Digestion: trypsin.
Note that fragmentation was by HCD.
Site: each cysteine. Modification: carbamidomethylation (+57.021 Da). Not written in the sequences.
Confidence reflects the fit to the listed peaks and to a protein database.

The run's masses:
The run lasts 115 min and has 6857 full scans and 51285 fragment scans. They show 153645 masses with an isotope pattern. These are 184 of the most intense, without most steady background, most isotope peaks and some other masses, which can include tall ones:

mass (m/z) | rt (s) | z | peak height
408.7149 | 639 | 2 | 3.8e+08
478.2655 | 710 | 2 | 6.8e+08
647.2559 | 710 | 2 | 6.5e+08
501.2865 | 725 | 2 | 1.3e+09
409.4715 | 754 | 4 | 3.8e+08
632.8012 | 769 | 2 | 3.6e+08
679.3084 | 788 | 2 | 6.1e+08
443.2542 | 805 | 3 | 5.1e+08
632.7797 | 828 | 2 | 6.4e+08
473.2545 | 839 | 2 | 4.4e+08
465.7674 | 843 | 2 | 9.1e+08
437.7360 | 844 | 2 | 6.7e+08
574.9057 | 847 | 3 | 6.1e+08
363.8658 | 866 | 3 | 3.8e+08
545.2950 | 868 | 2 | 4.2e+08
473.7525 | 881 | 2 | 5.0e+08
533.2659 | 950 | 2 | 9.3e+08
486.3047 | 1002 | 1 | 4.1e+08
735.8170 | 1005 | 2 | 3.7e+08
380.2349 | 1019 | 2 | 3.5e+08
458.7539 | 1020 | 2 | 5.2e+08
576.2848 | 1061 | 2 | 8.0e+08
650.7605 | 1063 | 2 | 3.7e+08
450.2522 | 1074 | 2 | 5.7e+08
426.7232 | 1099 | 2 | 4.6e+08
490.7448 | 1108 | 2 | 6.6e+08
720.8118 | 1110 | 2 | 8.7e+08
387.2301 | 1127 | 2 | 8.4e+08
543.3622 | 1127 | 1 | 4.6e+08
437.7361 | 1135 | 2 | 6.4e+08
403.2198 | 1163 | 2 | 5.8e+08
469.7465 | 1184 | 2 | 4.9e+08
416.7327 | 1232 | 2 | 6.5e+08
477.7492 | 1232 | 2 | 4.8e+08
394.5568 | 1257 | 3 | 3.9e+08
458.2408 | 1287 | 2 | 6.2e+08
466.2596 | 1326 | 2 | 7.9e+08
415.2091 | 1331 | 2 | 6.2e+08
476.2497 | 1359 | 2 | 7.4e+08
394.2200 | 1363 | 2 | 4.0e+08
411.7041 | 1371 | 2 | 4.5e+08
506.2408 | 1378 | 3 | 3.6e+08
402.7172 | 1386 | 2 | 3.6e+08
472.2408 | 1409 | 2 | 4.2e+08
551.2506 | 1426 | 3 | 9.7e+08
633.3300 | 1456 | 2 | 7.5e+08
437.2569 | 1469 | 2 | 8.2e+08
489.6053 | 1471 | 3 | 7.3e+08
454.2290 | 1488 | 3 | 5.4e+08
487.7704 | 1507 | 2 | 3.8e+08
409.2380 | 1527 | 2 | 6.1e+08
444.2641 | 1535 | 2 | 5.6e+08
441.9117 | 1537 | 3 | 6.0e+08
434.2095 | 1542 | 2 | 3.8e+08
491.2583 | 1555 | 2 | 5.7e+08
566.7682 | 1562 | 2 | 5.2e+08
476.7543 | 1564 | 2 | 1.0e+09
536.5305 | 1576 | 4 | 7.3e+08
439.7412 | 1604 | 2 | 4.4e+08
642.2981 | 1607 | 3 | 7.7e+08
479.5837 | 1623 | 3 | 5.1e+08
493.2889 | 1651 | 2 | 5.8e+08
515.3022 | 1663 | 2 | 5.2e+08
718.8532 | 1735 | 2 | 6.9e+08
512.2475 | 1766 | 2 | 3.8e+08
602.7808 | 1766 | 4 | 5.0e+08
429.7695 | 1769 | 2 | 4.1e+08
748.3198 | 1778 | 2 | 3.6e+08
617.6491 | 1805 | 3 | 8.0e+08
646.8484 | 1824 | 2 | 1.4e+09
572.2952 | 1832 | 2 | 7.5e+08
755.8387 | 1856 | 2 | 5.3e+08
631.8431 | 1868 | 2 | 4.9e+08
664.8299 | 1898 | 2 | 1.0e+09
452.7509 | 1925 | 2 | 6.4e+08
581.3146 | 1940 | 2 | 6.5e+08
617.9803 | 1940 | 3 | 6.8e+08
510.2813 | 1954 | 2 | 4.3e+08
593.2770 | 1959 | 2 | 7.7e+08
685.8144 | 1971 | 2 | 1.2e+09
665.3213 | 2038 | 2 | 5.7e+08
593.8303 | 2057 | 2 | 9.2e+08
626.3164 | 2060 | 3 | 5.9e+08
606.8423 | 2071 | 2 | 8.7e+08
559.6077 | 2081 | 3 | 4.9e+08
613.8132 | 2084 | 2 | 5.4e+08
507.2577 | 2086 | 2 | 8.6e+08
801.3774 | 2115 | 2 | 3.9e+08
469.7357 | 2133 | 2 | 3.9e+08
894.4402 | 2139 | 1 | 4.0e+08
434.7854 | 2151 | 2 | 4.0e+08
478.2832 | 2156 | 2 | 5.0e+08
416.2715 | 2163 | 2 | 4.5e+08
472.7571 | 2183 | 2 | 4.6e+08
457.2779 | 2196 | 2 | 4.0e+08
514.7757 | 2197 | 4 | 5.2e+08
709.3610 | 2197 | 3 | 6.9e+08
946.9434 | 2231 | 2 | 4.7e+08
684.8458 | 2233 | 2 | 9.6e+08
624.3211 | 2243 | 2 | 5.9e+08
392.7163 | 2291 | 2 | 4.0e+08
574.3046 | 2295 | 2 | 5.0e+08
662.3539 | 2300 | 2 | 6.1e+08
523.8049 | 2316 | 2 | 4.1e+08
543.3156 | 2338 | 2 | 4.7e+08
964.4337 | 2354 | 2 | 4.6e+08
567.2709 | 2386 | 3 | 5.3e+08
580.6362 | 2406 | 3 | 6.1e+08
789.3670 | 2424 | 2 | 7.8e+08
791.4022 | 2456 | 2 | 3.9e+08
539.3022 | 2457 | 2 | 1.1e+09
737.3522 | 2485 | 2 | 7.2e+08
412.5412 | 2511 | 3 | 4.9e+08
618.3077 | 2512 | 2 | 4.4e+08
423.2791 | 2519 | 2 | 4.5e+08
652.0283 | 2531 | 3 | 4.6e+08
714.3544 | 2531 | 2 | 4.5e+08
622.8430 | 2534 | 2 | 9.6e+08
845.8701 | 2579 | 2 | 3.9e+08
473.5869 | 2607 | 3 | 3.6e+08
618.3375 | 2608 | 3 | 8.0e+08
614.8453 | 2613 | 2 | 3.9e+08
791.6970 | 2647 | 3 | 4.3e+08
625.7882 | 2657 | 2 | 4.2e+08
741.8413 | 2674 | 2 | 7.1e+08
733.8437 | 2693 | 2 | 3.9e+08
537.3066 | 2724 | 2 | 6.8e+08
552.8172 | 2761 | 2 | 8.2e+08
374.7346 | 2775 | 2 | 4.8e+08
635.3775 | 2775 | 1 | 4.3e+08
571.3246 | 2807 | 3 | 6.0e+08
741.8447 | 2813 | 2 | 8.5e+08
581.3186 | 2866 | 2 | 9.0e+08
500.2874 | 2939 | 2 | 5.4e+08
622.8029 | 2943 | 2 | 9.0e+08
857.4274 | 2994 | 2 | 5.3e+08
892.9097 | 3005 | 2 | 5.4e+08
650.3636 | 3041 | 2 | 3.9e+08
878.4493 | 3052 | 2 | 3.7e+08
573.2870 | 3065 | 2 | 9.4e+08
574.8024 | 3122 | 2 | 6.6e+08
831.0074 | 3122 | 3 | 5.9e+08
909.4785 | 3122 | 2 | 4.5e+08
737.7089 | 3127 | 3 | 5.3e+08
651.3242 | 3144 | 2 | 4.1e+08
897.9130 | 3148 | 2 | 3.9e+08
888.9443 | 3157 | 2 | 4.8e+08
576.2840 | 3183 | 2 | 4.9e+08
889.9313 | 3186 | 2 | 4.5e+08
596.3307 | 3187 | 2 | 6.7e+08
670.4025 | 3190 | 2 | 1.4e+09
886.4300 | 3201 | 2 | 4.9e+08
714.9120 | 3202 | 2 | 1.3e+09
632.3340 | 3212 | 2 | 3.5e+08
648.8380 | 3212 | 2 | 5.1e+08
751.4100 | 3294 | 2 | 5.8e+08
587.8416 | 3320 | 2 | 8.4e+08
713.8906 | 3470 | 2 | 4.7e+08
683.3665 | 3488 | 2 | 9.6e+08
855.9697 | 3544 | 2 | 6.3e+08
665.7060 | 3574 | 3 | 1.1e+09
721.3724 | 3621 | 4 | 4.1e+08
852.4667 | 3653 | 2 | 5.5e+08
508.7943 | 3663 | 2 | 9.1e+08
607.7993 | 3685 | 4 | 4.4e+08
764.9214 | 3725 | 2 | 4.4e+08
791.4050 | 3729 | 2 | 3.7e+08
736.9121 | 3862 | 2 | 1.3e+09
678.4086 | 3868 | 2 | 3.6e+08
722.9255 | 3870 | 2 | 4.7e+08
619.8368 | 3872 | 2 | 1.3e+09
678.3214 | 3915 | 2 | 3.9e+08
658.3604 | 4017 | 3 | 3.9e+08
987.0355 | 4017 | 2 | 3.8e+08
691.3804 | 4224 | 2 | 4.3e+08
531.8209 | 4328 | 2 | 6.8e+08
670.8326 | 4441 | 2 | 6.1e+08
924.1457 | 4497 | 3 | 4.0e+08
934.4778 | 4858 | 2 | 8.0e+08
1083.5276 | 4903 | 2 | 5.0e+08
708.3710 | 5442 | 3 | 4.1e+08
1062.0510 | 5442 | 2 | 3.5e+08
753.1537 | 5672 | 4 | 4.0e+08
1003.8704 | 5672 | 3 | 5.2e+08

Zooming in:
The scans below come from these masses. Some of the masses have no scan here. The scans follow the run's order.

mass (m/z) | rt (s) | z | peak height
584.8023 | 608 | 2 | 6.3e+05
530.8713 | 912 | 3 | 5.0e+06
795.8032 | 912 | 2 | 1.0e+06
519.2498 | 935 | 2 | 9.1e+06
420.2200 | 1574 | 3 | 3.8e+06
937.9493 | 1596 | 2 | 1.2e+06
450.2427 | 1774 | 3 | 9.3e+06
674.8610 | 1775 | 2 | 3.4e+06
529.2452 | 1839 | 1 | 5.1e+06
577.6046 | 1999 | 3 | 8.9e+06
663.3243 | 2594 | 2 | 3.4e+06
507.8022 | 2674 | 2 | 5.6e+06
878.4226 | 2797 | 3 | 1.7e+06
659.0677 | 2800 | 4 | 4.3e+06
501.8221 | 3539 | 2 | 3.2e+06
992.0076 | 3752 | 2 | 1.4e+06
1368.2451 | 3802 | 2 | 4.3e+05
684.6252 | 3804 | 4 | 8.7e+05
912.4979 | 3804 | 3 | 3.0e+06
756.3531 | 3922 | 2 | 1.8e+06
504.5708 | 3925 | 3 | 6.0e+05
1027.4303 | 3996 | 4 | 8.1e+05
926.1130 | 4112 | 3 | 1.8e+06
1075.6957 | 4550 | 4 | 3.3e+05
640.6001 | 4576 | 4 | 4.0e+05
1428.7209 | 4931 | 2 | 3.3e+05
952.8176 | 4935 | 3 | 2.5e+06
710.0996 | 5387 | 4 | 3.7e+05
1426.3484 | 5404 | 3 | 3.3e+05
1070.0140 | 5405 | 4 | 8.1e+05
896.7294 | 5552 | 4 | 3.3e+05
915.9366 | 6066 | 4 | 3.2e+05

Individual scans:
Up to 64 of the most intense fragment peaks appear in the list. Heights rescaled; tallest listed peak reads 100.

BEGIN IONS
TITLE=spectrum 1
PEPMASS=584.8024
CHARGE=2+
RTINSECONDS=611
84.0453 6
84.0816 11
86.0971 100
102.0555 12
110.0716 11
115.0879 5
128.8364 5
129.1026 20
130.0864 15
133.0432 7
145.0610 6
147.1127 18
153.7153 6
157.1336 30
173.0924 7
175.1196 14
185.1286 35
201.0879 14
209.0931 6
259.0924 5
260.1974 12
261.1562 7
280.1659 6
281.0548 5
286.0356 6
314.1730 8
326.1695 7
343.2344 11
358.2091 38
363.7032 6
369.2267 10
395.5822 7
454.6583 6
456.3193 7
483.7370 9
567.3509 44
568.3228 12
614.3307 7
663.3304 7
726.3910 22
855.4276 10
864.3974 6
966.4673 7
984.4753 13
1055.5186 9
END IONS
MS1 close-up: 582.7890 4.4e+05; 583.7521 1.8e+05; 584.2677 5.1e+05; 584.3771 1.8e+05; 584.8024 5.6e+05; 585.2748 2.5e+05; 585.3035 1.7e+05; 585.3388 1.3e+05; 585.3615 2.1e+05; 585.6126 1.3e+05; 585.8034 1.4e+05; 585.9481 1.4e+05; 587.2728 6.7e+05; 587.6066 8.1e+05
Peptide matches:
1. IAEESAGHNLK, 99%
Explained peaks: y1 (147.1127) | y2 (260.1974) | y5 (568.3228) | y7 (726.3910) | y7^2+ (363.7032) | y8 (855.4276) | y9 (984.4753) | y10 (1055.5186) | b2 (185.1286) | b3 (314.1730) | y1-H2O (129.1026) | y1-NH3 (130.0864) | y9-H2O (966.4673) | y9-H2O^2+ (483.7370) | a2 (157.1336) | int AE-CO (173.0924) | int AE (201.0879) | int EE (259.0924) | imm. E-H2O (84.0453) | imm. K-NH3 (84.0816) | imm. L/I (86.0971) | imm. E (102.0555) | imm. H (110.0716)

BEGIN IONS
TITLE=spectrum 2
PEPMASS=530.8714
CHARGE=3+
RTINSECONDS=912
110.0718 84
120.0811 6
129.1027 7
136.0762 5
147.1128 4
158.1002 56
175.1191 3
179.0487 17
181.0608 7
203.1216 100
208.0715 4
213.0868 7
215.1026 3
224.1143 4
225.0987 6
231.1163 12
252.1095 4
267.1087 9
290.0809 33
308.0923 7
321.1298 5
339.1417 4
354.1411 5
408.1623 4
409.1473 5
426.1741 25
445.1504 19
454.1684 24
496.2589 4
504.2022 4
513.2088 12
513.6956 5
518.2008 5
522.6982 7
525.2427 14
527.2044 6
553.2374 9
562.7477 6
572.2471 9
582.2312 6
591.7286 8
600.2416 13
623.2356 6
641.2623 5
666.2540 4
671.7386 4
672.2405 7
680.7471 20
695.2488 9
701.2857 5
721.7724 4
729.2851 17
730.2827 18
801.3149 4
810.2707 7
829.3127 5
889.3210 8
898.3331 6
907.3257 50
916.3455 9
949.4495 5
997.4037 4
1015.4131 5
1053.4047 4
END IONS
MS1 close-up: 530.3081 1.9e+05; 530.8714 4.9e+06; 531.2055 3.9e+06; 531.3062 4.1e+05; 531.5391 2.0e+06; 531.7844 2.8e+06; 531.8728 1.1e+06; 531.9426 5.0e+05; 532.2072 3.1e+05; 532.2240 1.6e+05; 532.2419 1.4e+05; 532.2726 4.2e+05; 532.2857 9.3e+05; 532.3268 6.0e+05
Peptide matches:
1. MVDSNHPDYSHEC, 99%
Explained peaks: y1 (179.0487) | y2 (308.0923) | y3 (445.1504) | y5 (695.2488) | y6 (810.2707) | y7 (907.3257) | y7^2+ (454.1684) | y8^2+ (522.6982) | y10^2+ (623.2356) | y11^2+ (680.7471) | y12^2+ (730.2827) | b2 (231.1163) | y2-H2O (290.0809) | y7-H2O (889.3210) | y8-H2O^2+ (513.6956) | y11-H2O^2+ (671.7386) | y11-NH3^2+ (672.2405) | y12-NH3^2+ (721.7724) | a2 (203.1216) | int PD (213.0868) | int VD (215.1026) | int NH-CO (224.1143) | int SH (225.0987) | int NH (252.1095) | int HE (267.1087) | int SNH-H2O (321.1298) | int SNH (339.1417) | int SHE (354.1411) | int HPDY (513.2088) | int PDYSH (600.2416) | int PDYSHE (729.2851) | imm. H (110.0718) | imm. Y (136.0762)

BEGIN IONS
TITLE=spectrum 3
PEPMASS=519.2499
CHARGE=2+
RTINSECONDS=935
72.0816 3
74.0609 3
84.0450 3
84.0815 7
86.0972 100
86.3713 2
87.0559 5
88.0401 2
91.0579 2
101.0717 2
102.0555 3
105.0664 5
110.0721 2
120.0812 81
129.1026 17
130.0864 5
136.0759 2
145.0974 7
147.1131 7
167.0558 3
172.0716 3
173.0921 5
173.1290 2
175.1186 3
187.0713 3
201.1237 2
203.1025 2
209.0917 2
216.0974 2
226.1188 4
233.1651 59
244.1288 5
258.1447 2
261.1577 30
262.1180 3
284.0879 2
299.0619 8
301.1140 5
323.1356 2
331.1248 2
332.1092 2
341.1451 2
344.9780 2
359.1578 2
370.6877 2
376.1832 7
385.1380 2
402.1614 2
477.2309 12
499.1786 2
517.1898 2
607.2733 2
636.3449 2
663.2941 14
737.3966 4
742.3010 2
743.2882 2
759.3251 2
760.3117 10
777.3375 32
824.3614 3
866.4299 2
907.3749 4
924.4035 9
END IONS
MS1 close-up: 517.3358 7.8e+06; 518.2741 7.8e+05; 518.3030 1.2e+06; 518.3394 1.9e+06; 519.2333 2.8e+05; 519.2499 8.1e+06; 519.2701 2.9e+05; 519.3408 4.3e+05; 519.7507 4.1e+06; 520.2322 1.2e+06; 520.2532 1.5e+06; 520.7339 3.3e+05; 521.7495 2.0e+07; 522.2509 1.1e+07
Peptide matches:
1. LFNGETDNK, 99%
Explained peaks: y1 (147.1131) | y3 (376.1832) | y4 (477.2309) | y6 (663.2941) | y8 (924.4035) | b2 (261.1577) | b7 (777.3375) | y1-H2O (129.1026) | y1-NH3 (130.0864) | y2-NH3 (244.1288) | y3-NH3 (359.1578) | y8-NH3 (907.3749) | b7-H2O (759.3251) | b7-NH3 (760.3117) | a2 (233.1651) | int NG (172.0716) | int GE (187.0713) | int FN (262.1180) | int NGE (301.1140) | int TDN (331.1248) | int NGET (402.1614) | imm. T (74.0609) | imm. E-H2O (84.0450) | imm. K-NH3 (84.0815) | imm. L/I (86.0972) | imm. N (87.0559) | imm. D (88.0401) | imm. E (102.0555) | imm. F (120.0812)

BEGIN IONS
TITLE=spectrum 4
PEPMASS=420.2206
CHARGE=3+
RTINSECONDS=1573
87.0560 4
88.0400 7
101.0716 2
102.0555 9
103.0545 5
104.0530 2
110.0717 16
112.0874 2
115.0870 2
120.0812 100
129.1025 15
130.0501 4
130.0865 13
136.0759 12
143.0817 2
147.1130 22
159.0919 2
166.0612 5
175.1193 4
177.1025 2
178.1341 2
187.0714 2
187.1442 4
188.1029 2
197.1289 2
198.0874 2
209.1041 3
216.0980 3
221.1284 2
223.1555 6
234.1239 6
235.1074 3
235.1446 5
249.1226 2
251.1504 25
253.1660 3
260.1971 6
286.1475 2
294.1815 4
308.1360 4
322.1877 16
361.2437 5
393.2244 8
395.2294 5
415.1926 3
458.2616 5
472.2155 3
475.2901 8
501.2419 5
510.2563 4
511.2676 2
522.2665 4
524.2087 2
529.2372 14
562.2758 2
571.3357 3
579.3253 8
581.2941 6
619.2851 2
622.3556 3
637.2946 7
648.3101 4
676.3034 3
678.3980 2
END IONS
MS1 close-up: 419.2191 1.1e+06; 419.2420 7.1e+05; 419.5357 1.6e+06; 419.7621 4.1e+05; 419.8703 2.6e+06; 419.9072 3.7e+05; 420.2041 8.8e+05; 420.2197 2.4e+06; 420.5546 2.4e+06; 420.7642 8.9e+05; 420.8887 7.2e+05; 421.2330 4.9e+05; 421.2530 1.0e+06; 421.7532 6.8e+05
Peptide matches:
1. LHAAEDFNTLK, 99%
Explained peaks: y1 (147.1130) | y2 (260.1971) | y3 (361.2437) | y4 (475.2901) | y5 (622.3556) | b2 (251.1504) | b3 (322.1877) | b4 (393.2244) | b5 (522.2665) | b6 (637.2946) | y1-H2O (129.1025) | y1-NH3 (130.0865) | y4-NH3 (458.2616) | b6-H2O (619.2851) | a2 (223.1555) | int AA-CO (115.0870) | int AA (143.0817) | int NT-CO (188.1029) | int NT-H2O (198.0874) | int HA (209.1041) | int NT (216.0980) | imm. N (87.0560) | imm. D (88.0400) | imm. E (102.0555) | imm. H (110.0717) | imm. F (120.0812)
Probable co-eluting peptide: REEGGFADTFK/3 at m/z 419.54, with y2 (294.1815) | y3 (395.2294) | b3 (415.1926) | b4 (472.2155) | y4 (510.2563) | b5 (529.2372) | y5 (581.2941) | b6 (676.3034)

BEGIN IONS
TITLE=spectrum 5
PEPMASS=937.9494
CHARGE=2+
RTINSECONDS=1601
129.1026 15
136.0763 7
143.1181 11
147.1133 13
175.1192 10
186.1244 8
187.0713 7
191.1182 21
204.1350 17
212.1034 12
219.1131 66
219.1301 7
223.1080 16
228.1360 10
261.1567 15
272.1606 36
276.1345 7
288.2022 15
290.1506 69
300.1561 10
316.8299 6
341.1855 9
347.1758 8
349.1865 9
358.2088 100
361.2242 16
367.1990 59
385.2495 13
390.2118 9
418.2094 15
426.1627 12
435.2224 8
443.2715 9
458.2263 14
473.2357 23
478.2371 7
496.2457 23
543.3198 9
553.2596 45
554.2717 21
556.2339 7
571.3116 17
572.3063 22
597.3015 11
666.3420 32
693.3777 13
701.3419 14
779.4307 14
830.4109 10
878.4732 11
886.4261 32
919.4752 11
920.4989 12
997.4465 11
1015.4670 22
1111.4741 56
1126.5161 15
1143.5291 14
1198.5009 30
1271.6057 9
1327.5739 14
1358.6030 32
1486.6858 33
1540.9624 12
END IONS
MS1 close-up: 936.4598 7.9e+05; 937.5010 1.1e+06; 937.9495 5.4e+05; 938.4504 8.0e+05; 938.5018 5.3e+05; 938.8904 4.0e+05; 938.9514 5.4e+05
Peptide matches:
1. FAAVGASQQEGGAEVDPNK, 99%
Explained peaks: y1 (147.1133) | y2 (261.1567) | y3 (358.2088) | y4 (473.2357) | y5 (572.3063) | y6 (701.3419) | y9 (886.4261) | y10 (1015.4670) | y11 (1143.5291) | y12 (1271.6057) | y13 (1358.6030) | y15 (1486.6858) | b2 (219.1131) | b3 (290.1506) | y1-H2O (129.1026) | y3-NH3 (341.1855) | y10-H2O (997.4465) | y11-NH3 (1126.5161) | a2 (191.1182) | int EG (187.0713) | int PN (212.1034) | int AVG (228.1360) | int AEV (300.1561)

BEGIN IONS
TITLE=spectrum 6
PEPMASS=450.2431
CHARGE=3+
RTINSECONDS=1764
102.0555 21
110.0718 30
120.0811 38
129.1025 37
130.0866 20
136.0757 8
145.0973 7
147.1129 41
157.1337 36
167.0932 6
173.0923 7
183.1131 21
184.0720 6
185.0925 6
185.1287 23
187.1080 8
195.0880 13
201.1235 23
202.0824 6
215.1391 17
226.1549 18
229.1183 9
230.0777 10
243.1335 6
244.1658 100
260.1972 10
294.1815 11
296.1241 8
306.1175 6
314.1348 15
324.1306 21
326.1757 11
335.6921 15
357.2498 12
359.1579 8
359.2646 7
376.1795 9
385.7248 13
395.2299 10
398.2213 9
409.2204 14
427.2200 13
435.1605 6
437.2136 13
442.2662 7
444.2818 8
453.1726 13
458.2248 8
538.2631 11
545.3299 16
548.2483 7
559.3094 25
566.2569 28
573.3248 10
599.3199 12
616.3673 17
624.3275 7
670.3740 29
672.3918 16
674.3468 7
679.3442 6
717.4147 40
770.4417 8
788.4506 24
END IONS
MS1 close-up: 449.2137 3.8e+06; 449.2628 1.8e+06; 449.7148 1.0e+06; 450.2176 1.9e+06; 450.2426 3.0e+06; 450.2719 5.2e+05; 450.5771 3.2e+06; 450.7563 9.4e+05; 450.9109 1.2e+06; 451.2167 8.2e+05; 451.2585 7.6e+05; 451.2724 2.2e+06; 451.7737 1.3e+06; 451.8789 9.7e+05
Peptide matches:
1. LEGHEIPSELPK, 99%
Explained peaks: y1 (147.1129) | y2 (244.1658) | y3 (357.2498) | y5 (573.3248) | y6 (670.3740) | y6^2+ (335.6921) | b2 (243.1335) | b4 (437.2136) | b5 (566.2569) | b6 (679.3442) | y1-H2O (129.1025) | y1-NH3 (130.0866) | y2-H2O (226.1549) | b5-H2O (548.2483) | a2 (215.1391) | a4 (409.2204) | a5 (538.2631) | int PSE-H2O (296.1241) | int EGH-H2O (306.1175) | int PSE (314.1348) | int EGH (324.1306) | int EIPS (427.2200) | int EGHE (453.1726) | imm. E (102.0555) | imm. H (110.0718)

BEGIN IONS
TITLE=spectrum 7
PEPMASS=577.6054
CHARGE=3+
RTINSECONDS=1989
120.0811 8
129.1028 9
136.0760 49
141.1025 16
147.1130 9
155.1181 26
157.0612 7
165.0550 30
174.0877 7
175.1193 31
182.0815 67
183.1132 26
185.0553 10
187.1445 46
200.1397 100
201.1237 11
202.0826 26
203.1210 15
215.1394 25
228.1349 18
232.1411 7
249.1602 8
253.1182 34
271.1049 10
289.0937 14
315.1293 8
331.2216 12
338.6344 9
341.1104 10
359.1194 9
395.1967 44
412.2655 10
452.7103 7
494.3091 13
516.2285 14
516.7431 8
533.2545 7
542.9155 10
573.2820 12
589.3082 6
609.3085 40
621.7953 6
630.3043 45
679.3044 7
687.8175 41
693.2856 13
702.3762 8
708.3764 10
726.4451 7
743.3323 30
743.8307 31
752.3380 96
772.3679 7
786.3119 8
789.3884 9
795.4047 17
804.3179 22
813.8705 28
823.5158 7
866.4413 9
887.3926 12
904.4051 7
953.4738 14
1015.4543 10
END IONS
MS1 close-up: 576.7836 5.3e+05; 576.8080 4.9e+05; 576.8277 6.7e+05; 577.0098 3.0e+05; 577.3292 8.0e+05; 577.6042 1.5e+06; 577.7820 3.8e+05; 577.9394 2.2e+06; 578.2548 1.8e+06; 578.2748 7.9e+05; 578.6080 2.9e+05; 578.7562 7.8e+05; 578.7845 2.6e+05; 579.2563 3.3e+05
Peptide matches:
1. NIEDNLQDAEEERR, 99%
Explained peaks: y1 (175.1193) | y2 (331.2216) | y4 (589.3082) | y6 (789.3884) | y6^2+ (395.1967) | y7^2+ (452.7103) | y8^2+ (516.7431) | y9^2+ (573.2820) | y10^2+ (630.3043) | y11^2+ (687.8175) | y12^2+ (752.3380) | b2 (228.1349) | y6-NH3 (772.3679) | y7-NH3 (887.3926) | y8-NH3 (1015.4543) | y10-NH3^2+ (621.7953) | y11-NH3^2+ (679.3044) | y12-H2O^2+ (743.3323) | y12-NH3^2+ (743.8307) | a2 (200.1397) | int QDA (315.1293) | int EDN-H2O (341.1104) | int EDN (359.1194)

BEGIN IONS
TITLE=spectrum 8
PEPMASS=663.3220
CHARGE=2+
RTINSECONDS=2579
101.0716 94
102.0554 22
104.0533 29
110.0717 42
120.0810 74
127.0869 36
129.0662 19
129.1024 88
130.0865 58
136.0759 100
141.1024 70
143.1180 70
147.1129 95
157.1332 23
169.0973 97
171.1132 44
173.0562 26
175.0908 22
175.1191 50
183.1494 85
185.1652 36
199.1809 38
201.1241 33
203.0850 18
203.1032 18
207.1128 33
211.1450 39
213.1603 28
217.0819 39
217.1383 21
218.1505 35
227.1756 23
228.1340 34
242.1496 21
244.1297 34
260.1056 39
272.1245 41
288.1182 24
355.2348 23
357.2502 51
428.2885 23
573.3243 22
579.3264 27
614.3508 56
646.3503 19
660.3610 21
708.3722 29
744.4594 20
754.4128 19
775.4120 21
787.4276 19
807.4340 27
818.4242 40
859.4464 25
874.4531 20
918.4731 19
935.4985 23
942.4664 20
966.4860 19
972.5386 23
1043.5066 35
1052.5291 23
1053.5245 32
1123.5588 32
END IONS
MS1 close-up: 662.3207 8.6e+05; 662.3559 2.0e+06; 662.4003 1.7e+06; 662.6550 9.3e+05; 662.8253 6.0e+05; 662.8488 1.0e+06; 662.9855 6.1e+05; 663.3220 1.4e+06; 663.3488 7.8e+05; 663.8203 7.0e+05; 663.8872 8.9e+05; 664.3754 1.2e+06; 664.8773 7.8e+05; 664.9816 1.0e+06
Peptide matches:
1. AMGMQVEGTFVR, 99%
Explained peaks: y1 (175.1191) | y5 (579.3264) | y6 (708.3722) | y7 (807.4340) | y8 (935.4985) | y10 (1123.5588) | b2 (203.0850) | b3 (260.1056) | y8-NH3 (918.4731) | a2 (175.0908) | imm. Q (101.0716) | imm. E (102.0554) | imm. M (104.0533) | imm. F (120.0810)

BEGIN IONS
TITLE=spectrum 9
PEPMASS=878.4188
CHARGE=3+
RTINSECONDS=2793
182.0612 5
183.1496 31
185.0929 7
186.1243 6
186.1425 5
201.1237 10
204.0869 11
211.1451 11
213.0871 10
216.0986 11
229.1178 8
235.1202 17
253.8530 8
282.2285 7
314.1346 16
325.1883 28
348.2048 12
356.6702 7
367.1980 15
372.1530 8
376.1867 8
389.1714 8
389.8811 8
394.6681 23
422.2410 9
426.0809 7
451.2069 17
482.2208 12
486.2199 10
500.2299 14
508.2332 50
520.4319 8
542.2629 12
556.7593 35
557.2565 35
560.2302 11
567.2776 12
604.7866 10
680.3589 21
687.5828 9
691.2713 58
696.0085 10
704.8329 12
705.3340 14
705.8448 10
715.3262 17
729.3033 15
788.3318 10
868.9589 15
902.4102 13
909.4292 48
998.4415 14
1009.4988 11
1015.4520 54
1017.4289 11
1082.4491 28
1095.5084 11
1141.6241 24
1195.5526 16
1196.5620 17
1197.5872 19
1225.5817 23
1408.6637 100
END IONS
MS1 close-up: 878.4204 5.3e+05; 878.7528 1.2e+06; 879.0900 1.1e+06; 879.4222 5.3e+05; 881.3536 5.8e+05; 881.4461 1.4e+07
Peptide matches:
1. GGHHGNMPINPLPDTSVGGDIAEYGK, 99%
Explained peaks: y3 (367.1980) | y5 (567.2776) | y6 (680.3589) | y9 (909.4292) | y12 (1196.5620) | y14 (1408.6637) | y14^2+ (704.8329) | b4 (389.1714) | b6 (560.2302) | b7 (691.2713) | b8 (788.3318) | b8^2+ (394.6681) | b9^2+ (451.2069) | b10 (1015.4520) | b10^2+ (508.2332) | b11^2+ (556.7593) | b12 (1225.5817) | y2-H2O (186.1243) | b10-NH3 (998.4415) | b12-NH3^2+ (604.7866) | a12 (1197.5872) | int PI-CO (183.1496) | int PD-CO (185.0929) | int DI-CO (201.1237) | int PI (211.1451) | int PD (213.0871) | int DI (229.1178) | int PDT (314.1346) | int PIN (325.1883) | int PINP (422.2410) | int PDTSVG (557.2565) | y14^2+ isotope (705.3340)

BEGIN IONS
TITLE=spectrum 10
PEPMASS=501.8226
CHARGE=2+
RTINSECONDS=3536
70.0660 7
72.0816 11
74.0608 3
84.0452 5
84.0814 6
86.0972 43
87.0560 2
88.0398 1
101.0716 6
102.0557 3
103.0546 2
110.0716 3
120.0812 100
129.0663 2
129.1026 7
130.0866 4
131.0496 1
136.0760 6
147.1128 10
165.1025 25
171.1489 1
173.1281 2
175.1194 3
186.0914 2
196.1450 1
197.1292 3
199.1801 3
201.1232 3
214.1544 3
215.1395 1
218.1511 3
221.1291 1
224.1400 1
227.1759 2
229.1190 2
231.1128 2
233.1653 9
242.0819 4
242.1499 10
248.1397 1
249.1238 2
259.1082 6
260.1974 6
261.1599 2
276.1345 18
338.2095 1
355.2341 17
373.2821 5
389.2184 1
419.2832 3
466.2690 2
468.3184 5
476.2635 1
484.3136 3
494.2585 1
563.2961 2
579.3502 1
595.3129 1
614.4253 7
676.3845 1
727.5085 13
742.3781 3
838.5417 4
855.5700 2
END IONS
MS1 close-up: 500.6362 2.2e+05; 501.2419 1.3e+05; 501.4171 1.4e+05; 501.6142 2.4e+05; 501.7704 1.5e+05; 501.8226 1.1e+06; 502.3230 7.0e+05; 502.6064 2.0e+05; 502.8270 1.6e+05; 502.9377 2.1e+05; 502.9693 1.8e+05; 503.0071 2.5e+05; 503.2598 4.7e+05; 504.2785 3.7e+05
Peptide matches:
1. FQIIQILK, 90%
Explained peaks: y1 (147.1128) | y2 (260.1974) | y3 (373.2821) | y5 (614.4253) | y6 (727.5085) | y7 (855.5700) | b2 (276.1345) | b3 (389.2184) | y1-H2O (129.1026) | y1-NH3 (130.0866) | y4-NH3 (484.3136) | y7-NH3 (838.5417) | b2-NH3 (259.1082) | a2 (248.1397) | int II-CO (199.1801) | int QI-CO (214.1544) | int II (227.1759) | int QI (242.1499) | int QII (355.2341) | int IIQI (468.3184) | imm. Q-NH3 (84.0452) | imm. K-NH3 (84.0814) | imm. L/I (86.0972) | imm. Q (101.0716) | imm. F (120.0812)

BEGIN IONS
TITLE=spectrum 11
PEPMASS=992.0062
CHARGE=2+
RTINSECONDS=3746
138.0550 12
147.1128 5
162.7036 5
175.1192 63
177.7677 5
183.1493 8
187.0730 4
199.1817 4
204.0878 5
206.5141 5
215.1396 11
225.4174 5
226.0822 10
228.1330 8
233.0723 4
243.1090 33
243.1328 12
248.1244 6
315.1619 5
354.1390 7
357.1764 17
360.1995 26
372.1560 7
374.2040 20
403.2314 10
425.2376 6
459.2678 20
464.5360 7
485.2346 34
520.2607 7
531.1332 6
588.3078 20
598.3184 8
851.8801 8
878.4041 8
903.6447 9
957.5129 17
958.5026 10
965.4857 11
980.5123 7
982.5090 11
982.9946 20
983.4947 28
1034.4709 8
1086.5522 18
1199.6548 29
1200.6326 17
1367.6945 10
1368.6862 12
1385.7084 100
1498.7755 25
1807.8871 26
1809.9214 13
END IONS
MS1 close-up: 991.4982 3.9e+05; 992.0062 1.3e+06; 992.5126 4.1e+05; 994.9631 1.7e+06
Peptide matches:
1. IENQIGELEQQLEVANR, 90%
Explained peaks: y1 (175.1192) | y3 (360.1995) | y4 (459.2678) | y5 (588.3078) | y8 (957.5129) | y9 (1086.5522) | y10 (1199.6548) | y12 (1385.7084) | y13 (1498.7755) | b2 (243.1328) | b3 (357.1764) | b4 (485.2346) | b5 (598.3184) | y12-H2O (1367.6945) | y12-NH3 (1368.6862) | a2 (215.1396) | precursor-H2O^2+ (982.9946) | precursor-NH3^2+ (983.4947) | int GE (187.0730) | int NQ (243.1090)

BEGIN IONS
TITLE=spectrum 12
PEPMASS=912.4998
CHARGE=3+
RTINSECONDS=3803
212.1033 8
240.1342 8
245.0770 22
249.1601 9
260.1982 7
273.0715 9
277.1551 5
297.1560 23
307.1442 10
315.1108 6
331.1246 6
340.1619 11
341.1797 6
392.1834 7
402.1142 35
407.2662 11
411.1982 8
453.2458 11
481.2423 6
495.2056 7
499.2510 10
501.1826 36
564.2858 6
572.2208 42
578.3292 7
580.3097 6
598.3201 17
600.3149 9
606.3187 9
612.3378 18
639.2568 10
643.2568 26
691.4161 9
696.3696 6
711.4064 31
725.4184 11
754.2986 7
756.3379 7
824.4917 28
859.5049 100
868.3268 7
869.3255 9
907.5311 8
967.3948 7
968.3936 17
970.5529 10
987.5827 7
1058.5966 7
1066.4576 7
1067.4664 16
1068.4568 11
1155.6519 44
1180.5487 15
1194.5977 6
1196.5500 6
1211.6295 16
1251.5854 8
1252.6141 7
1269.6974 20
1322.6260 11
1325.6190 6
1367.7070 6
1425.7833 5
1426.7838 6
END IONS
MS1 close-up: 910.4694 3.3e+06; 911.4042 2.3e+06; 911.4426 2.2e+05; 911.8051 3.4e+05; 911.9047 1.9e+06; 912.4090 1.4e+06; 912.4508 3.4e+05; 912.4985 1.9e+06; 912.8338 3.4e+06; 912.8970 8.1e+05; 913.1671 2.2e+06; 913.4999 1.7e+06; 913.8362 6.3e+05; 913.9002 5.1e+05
Peptide matches:
1. VPAATSAIITNDGVGVNPAQPAGNIFLK, 90%
Explained peaks: y2 (260.1982) | y3 (407.2662) | y6 (691.4161) | y8 (859.5049) | y10 (1058.5966) | y11 (1155.6519) | y11^2+ (578.3292) | y12 (1269.6974) | y14 (1425.7833) | b7 (598.3201) | b8 (711.4064) | b9 (824.4917) | b13 (1211.6295) | b15 (1367.7070) | b7-H2O (580.3097) | b10-H2O (907.5311) | b13-NH3 (1194.5977) | int PAA (240.1342) | int PAQ (297.1560) | int TND (331.1246) | int PAGN (340.1619) | int PAAT (341.1797) | int NPAQ (411.1982) | int PAGNI (453.2458) | int PAATSA (499.2510) | int PAGNIF (600.3149) | y14 isotope (1426.7838)

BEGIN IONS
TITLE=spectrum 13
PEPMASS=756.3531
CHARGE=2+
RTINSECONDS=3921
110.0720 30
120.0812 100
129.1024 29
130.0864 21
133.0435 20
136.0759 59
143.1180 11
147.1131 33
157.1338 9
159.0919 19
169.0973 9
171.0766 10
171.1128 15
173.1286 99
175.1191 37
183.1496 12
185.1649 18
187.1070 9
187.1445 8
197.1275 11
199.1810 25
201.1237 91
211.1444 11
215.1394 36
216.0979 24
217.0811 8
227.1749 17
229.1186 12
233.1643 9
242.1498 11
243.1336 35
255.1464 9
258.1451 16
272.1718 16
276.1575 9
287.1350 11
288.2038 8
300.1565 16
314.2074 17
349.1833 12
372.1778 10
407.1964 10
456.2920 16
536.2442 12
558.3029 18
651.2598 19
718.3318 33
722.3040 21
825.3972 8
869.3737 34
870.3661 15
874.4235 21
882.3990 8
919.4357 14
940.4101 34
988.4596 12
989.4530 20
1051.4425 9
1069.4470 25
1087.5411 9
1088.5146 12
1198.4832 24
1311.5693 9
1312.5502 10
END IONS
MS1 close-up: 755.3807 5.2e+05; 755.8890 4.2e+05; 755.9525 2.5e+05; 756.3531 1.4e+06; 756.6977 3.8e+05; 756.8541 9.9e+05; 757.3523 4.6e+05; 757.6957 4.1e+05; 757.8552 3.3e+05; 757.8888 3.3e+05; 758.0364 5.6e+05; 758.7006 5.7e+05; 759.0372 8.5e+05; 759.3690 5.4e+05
Peptide matches:
1. SLLEEAFADEMEK, 99%
Explained peaks: y1 (147.1131) | y2 (276.1575) | y3 (407.1964) | y4 (536.2442) | y5 (651.2598) | y6 (722.3040) | y7 (869.3737) | y8 (940.4101) | y9 (1069.4470) | y10 (1198.4832) | y11 (1311.5693) | b2 (201.1237) | b3 (314.2074) | y1-H2O (129.1024) | y1-NH3 (130.0864) | y2-H2O (258.1451) | y9-H2O (1051.4425) | a2 (173.1286) | int LL-CO (199.1810) | int LE-CO (215.1394) | int LL (227.1749) | int LE (243.1336) | int LEE (372.1778) | imm. F (120.0812)

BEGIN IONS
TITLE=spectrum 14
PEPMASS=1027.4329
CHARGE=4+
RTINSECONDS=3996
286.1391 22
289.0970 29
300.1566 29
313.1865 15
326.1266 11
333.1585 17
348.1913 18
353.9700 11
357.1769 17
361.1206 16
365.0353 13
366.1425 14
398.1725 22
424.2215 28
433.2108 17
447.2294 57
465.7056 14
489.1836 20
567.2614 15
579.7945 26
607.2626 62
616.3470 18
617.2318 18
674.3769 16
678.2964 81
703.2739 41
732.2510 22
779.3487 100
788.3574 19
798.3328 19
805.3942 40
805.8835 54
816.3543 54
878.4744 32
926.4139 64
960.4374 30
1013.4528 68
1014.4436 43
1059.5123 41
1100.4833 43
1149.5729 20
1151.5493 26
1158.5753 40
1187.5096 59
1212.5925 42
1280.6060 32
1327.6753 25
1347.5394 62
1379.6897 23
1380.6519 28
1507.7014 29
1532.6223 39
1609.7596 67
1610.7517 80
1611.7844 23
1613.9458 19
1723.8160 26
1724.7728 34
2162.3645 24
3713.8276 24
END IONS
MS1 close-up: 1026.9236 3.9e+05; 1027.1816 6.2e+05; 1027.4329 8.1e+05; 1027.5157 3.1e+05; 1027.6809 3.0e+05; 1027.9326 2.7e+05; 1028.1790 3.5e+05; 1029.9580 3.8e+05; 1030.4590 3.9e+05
Peptide matches:
1. DVAECAGLPTPQPTCEEDGYFSFGQCSSSFTACTNGR as its M+3 isotope, 90%
Explained peaks: y4 (447.2294) | y5 (607.2626) | y6 (678.2964) | y7 (779.3487) | y8 (926.4139) | y9 (1013.4528) | y10 (1100.4833) | y11 (1187.5096) | y12 (1347.5394) | y14 (1532.6223) | b3 (286.1391) | b7 (703.2739) | b8 (816.3543) | b10 (1014.4436) | b8-H2O (798.3328) | a8 (788.3574) | int QC (289.0970) | int VAE (300.1566) | int YFS (398.1725) | int PTPQ (424.2215) | int PTCEED (732.2510)

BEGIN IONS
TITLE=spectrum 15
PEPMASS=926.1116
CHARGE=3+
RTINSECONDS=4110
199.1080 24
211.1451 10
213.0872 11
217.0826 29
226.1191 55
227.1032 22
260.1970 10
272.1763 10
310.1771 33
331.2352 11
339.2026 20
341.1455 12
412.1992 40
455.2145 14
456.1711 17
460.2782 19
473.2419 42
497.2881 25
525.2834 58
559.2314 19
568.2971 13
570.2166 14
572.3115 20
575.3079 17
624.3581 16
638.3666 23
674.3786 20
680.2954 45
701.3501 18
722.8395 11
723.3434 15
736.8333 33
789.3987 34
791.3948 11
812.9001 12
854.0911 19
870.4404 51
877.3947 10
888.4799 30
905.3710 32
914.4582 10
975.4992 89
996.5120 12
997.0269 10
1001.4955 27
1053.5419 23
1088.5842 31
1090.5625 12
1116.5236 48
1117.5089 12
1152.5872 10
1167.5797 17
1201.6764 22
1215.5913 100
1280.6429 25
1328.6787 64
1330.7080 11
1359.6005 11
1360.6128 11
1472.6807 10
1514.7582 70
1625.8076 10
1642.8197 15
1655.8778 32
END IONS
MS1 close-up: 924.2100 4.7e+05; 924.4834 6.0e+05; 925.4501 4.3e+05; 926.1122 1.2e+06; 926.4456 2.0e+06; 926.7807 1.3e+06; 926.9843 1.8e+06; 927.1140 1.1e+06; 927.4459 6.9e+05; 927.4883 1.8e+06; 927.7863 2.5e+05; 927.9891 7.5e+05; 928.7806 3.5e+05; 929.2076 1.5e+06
Peptide matches:
1. SEPENDNPTHPDIELISVDVDEALK, 99%
Explained peaks: y2 (260.1970) | y3 (331.2352) | y4 (460.2782) | y5 (575.3079) | y6 (674.3786) | y7 (789.3987) | y8 (888.4799) | y9 (975.4992) | y10 (1088.5842) | y11 (1201.6764) | y12 (1330.7080) | y15 (1655.8778) | y21^2+ (1167.5797) | y23^2+ (1280.6429) | y23^3+ (854.0911) | b2 (217.0826) | y8-H2O (870.4404) | int PEN (341.1455) | int PDIE (455.2145) | int PEND (456.1711) | int PDIEL (568.2971) | int PENDN (570.2166)

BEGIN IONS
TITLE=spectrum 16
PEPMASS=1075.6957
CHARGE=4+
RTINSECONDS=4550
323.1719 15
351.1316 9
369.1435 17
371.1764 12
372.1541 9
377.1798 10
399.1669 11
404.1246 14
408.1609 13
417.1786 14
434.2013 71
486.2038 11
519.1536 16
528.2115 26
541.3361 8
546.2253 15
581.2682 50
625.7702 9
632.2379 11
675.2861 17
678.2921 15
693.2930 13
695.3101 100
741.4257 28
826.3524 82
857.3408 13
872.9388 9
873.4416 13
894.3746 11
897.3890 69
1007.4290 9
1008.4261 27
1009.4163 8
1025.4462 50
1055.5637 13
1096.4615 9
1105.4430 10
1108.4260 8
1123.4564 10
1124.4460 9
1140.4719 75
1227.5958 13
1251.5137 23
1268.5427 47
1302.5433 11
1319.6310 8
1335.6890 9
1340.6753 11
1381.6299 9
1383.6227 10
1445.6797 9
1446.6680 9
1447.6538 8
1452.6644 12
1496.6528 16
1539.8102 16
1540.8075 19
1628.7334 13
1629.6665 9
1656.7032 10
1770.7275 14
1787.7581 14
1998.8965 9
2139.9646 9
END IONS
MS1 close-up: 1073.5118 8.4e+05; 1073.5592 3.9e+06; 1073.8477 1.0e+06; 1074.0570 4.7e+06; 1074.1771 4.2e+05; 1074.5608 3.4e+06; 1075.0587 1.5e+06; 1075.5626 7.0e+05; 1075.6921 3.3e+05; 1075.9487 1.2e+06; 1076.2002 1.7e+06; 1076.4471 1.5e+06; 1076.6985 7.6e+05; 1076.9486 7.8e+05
Peptide matches:
1. EGVMEFMLNNHPLDCPICDQGGECDLQDQAMNFGSDR, 90%
Explained peaks: y3 (377.1798) | y4 (434.2013) | y5 (581.2682) | y6 (695.3101) | y7 (826.3524) | y8 (897.3890) | y9 (1025.4462) | y10 (1140.4719) | y11 (1268.5427) | y12 (1381.6299) | y13 (1496.6528) | y14 (1656.7032) | b4 (417.1786) | b5 (546.2253) | b6 (693.2930) | b11 (1302.5433) | b15 (1787.7581) | b15^2+ (894.3746) | y6-NH3 (678.2921) | y9-H2O (1007.4290) | y9-NH3 (1008.4261) | y10-NH3 (1123.4564) | y11-NH3 (1251.5137) | y11-H2O^2+ (625.7702) | b4-H2O (399.1669) | b5-H2O (528.2115) | b6-H2O (675.2861) | b15-NH3 (1770.7275) | b28-NH3^2+ (1629.6665) | int CPI (371.1764) | int QDQ (372.1541) | int CDQ (404.1246) | int MEF (408.1609) | int PLDC (486.2038)

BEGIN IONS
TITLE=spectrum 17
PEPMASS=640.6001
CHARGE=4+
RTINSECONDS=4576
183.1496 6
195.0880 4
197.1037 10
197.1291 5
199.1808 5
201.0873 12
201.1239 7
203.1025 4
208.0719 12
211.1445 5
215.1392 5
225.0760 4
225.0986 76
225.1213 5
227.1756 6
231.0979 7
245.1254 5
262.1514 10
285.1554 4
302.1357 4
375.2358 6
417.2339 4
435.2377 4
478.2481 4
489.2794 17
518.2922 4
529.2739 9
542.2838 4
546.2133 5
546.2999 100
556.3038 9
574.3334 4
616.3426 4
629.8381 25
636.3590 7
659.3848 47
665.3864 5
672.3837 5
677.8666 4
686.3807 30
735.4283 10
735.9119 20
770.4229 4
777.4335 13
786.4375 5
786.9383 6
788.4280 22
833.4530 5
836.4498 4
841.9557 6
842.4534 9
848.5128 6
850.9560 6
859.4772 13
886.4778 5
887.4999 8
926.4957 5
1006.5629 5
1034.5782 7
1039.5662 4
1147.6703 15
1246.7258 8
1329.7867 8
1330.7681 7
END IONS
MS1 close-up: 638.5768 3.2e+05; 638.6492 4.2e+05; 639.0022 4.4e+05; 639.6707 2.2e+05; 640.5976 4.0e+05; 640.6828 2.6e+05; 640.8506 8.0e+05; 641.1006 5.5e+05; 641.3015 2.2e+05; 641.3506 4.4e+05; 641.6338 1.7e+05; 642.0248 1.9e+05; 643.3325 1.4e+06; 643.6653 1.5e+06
Peptide matches:
1. SHPILAQLHNFLVTEAELGNLSR, 99%
Explained peaks: y2 (262.1514) | y3 (375.2358) | y4 (489.2794) | y5 (546.2999) | y6 (659.3848) | y7 (788.4280) | b2 (225.0986) | b4 (435.2377) | b10^2+ (556.3038) | b11^2+ (629.8381) | b12^2+ (686.3807) | b13^2+ (735.9119) | b14^2+ (786.4375) | b15^2+ (850.9560) | b16^2+ (886.4778) | y2-NH3 (245.1254) | y5-NH3 (529.2739) | y7-H2O (770.4229) | b12-NH3^2+ (677.8666) | b14-H2O^2+ (777.4335) | b15-H2O^2+ (841.9557) | a2 (197.1037) | int PI-CO (183.1496) | int IL-CO (199.1808) | int EA (201.0873) | int VT (201.1239) | int TE-CO (203.1025) | int PI (211.1445) | int IL (227.1756) | int TE (231.0979) | int LGN (285.1554) | int TEA (302.1357) | b14^2+ isotope (786.9383) | b15-H2O^2+ isotope (842.4534)
Probable co-eluting peptide: ELAEVSDDVIIVTSSLTK/3 at m/z 640.35, with b5 (542.2838) | y6 (636.3590) | y7 (735.4283) | y8 (848.5128)

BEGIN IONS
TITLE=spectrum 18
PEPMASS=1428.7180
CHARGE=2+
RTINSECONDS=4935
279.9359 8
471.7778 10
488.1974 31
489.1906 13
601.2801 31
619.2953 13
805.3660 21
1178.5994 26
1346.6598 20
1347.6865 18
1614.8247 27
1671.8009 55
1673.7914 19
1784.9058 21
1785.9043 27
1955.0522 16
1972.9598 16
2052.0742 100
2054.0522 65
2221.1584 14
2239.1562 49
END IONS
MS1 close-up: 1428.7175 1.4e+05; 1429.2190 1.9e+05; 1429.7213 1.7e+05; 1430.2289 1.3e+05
Peptide matches:
1. CPFTIWPGILGPGNPAGGGFQLTAGQSR, 90%
Explained peaks: y12 (1178.5994) | y14 (1346.6598) | y17 (1614.8247) | y18 (1671.8009) | y19 (1784.9058) | y22 (2052.0742) | b5 (619.2953) | b6 (805.3660) | y23-NH3 (2221.1584) | b4-H2O (488.1974) | b5-H2O (601.2801) | y19 isotope (1785.9043)

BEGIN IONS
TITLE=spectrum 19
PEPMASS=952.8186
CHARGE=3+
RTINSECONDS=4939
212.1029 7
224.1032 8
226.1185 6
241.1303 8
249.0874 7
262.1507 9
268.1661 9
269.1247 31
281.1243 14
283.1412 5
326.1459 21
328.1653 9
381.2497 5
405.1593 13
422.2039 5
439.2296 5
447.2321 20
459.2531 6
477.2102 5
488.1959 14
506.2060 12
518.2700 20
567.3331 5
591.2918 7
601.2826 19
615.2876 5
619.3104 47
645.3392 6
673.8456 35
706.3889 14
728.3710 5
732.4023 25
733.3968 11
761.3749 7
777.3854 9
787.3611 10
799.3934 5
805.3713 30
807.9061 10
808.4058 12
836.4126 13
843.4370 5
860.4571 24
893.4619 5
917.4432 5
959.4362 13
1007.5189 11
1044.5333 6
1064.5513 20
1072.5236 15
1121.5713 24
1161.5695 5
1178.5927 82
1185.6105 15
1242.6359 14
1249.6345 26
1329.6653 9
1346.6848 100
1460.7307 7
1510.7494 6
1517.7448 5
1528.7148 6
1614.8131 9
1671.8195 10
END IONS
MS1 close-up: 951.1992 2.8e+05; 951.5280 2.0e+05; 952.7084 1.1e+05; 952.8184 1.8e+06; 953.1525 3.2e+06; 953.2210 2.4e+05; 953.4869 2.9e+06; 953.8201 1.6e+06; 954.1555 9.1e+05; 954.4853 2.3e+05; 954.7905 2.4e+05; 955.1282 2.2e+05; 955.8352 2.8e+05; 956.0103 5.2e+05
Same neutral mass as scan 18, in a different charge state and at about the same time. Shared peaks include scan 18's b6, y12, y14, y17 and y18.
Peptide matches:
1. CPFTIWPGILGPGNPAGGGFQLTAGQSR, 99%
Explained peaks: y2 (262.1507) | y4 (447.2321) | y5 (518.2700) | y6 (619.3104) | y7 (732.4023) | y8 (860.4571) | y9 (1007.5189) | y10 (1064.5513) | y11 (1121.5713) | y12 (1178.5927) | y13 (1249.6345) | y14 (1346.6848) | y14^2+ (673.8456) | y15 (1460.7307) | y16 (1517.7448) | y17 (1614.8131) | y17^2+ (807.9061) | y18 (1671.8195) | y18^2+ (836.4126) | b3 (405.1593) | b4 (506.2060) | b6 (805.3713) | b8 (959.4362) | b9 (1072.5236) | b10 (1185.6105) | b11 (1242.6359) | b14 (1510.7494) | y8-NH3 (843.4370) | y12-NH3 (1161.5695) | y14-NH3 (1329.6653) | y17-NH3^2+ (799.3934) | b4-H2O (488.1959) | b5-H2O (601.2826) | b6-H2O (787.3611) | a9 (1044.5333) | int NP (212.1029) | int PAG (226.1185) | int PGI (268.1661) | int PGN (269.1247) | int NPA (283.1412) | int GPGN (326.1459) | int PGIL (381.2497) | int PFTIW (645.3392) | y17^2+ isotope (808.4058)

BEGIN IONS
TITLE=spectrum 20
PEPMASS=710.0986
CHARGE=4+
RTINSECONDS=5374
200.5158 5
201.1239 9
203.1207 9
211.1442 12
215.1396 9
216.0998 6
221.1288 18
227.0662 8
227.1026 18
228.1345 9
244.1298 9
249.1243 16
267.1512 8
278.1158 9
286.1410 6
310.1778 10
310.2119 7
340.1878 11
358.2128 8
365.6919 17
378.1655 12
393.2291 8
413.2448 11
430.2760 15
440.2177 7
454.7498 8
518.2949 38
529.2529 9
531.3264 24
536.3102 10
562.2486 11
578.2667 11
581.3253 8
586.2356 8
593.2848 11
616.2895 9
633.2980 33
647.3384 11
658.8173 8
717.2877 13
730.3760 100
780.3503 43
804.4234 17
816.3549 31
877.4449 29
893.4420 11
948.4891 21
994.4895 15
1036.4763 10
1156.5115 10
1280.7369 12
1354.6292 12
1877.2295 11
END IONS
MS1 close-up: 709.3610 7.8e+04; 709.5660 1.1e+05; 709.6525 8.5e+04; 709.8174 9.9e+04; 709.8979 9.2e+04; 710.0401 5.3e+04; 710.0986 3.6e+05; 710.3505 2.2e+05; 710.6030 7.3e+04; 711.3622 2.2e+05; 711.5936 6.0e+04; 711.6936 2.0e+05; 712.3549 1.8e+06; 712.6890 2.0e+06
Peptide matches:
1. MVDEQNVPEILTLYDQAFPDLTER as its M+1 isotope, 90%
Explained peaks: y4 (518.2949) | y6 (730.3760) | y6^2+ (365.6919) | y7 (877.4449) | y8 (948.4891) | y11 (1354.6292) | b6 (717.2877) | b7 (816.3549) | y5-NH3 (616.2895) | a2 (203.1207) | int PEI (340.1878) | int NVPE (440.2177)

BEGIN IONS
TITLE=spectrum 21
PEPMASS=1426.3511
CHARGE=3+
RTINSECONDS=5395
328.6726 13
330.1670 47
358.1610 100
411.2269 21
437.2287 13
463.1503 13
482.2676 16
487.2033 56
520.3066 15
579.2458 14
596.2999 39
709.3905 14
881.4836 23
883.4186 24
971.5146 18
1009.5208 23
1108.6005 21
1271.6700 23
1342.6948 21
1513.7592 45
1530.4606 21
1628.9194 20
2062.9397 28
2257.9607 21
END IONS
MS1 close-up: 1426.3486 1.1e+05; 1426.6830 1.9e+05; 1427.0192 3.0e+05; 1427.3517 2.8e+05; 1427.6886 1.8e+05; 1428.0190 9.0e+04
Peptide matches:
1. (ac)-TDVEQPVSVEDQQAQAQSYYDQVLGNAYVQTAINAYTK, 90%
Explained peaks: y3 (411.2269) | y4 (482.2676) | y5 (596.2999) | y6 (709.3905) | y8 (881.4836) | y9 (1009.5208) | y10 (1108.6005) | y11 (1271.6700) | y12 (1342.6948) | y14 (1513.7592) | b3 (358.1610) | b4 (487.2033) | a3 (330.1670)

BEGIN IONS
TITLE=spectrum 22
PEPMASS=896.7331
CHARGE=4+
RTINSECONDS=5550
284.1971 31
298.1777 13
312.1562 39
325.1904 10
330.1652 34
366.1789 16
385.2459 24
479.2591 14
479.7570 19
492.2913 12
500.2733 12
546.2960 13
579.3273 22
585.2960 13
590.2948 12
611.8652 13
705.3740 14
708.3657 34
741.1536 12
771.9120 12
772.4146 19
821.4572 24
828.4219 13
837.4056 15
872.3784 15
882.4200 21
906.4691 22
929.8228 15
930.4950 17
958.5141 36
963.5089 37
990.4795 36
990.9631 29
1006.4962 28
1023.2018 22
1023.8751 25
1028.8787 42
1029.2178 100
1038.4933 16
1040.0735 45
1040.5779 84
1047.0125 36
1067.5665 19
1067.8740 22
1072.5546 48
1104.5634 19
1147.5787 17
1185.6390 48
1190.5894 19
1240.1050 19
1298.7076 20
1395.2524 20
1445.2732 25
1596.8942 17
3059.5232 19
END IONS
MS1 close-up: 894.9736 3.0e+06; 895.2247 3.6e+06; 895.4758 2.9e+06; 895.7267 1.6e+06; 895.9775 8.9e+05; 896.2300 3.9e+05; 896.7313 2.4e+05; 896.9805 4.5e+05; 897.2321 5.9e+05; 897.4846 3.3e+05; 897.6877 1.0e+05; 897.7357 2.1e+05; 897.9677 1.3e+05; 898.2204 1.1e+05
Peptide matches:
1. AVLTDPVTATDNGLHPASGAVGQLILNHIESFLGR, 90%
Explained peaks: y4 (492.2913) | y5 (579.3273) | y6 (708.3657) | y7 (821.4572) | y8 (958.5141) | y8^2+ (479.7570) | y9 (1072.5546) | y10 (1185.6390) | y11 (1298.7076) | y14 (1596.8942) | y20^2+ (1040.0735) | y27^3+ (929.8228) | y28^3+ (963.5089) | y30^3+ (1028.8787) | b3 (284.1971) | b4 (385.2459) | b5 (500.2733) | b17-H2O^2+ (828.4219) | int PVT (298.1777) | int DPV (312.1562) | int LTD (330.1652) | y30^3+ isotope (1029.2178) | y20^2+ isotope (1040.5779)

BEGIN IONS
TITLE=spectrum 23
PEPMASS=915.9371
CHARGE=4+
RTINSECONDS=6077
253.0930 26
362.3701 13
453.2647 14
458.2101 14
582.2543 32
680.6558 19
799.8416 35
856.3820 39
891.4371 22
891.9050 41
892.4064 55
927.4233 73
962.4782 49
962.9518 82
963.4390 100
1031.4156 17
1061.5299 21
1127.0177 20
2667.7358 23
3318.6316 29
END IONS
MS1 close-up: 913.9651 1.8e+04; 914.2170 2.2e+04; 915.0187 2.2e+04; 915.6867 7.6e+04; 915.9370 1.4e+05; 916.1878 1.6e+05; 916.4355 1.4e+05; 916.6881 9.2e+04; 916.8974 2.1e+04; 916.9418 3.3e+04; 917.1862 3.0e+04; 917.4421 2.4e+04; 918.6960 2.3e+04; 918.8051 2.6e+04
Peptide matches:
1. DHSELINEDMREELAAAIVDEMSVAMNGMTIPK as its M+1 isotope, 90%
Explained peaks: y8 (891.4371) | y9 (962.4782) | y10 (1061.5299) | b2 (253.0930) | b5 (582.2543) | b13^2+ (799.8416) | b14^2+ (856.3820) | b15^2+ (891.9050) | b16^2+ (927.4233) | b17^2+ (962.9518) | b15^2+ isotope (892.4064)

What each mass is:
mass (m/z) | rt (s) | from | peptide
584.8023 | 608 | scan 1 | IAEESAGHNLK
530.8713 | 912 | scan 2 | MVDSNHPDYSHEC
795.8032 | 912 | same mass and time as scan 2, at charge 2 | MVDSNHPDYSHEC
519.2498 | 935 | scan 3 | LFNGETDNK
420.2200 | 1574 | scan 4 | LHAAEDFNTLK
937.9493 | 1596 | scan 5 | FAAVGASQQEGGAEVDPNK
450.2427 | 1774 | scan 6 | LEGHEIPSELPK
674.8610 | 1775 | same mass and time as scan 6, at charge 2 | LEGHEIPSELPK
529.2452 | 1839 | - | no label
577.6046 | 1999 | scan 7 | NIEDNLQDAEEERR
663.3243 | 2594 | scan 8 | AMGMQVEGTFVR
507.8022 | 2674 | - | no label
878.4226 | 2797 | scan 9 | GGHHGNMPINPLPDTSVGGDIAEYGK
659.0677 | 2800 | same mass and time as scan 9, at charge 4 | GGHHGNMPINPLPDTSVGGDIAEYGK
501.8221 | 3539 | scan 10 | FQIIQILK
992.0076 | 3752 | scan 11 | IENQIGELEQQLEVANR
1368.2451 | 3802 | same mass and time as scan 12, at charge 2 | VPAATSAIITNDGVGVNPAQPAGNIFLK
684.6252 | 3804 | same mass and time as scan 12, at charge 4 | VPAATSAIITNDGVGVNPAQPAGNIFLK
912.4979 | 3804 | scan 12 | VPAATSAIITNDGVGVNPAQPAGNIFLK
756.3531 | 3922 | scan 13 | SLLEEAFADEMEK
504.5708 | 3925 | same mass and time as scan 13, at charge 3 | SLLEEAFADEMEK
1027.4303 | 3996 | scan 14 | DVAECAGLPTPQPTCEEDGYFSFGQCSSSFTACTNGR as its M+3 isotope
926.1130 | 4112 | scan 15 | SEPENDNPTHPDIELISVDVDEALK
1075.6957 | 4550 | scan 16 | EGVMEFMLNNHPLDCPICDQGGECDLQDQAMNFGSDR
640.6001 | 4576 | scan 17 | SHPILAQLHNFLVTEAELGNLSR
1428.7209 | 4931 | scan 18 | CPFTIWPGILGPGNPAGGGFQLTAGQSR
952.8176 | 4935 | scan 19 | CPFTIWPGILGPGNPAGGGFQLTAGQSR
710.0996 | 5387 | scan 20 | MVDEQNVPEILTLYDQAFPDLTER as its M+1 isotope
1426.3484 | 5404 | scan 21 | (ac)-TDVEQPVSVEDQQAQAQSYYDQVLGNAYVQTAINAYTK
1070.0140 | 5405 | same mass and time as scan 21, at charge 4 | (ac)-TDVEQPVSVEDQQAQAQSYYDQVLGNAYVQTAINAYTK
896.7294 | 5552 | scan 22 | AVLTDPVTATDNGLHPASGAVGQLILNHIESFLGR
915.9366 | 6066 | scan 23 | DHSELINEDMREELAAAIVDEMSVAMNGMTIPK as its M+1 isotope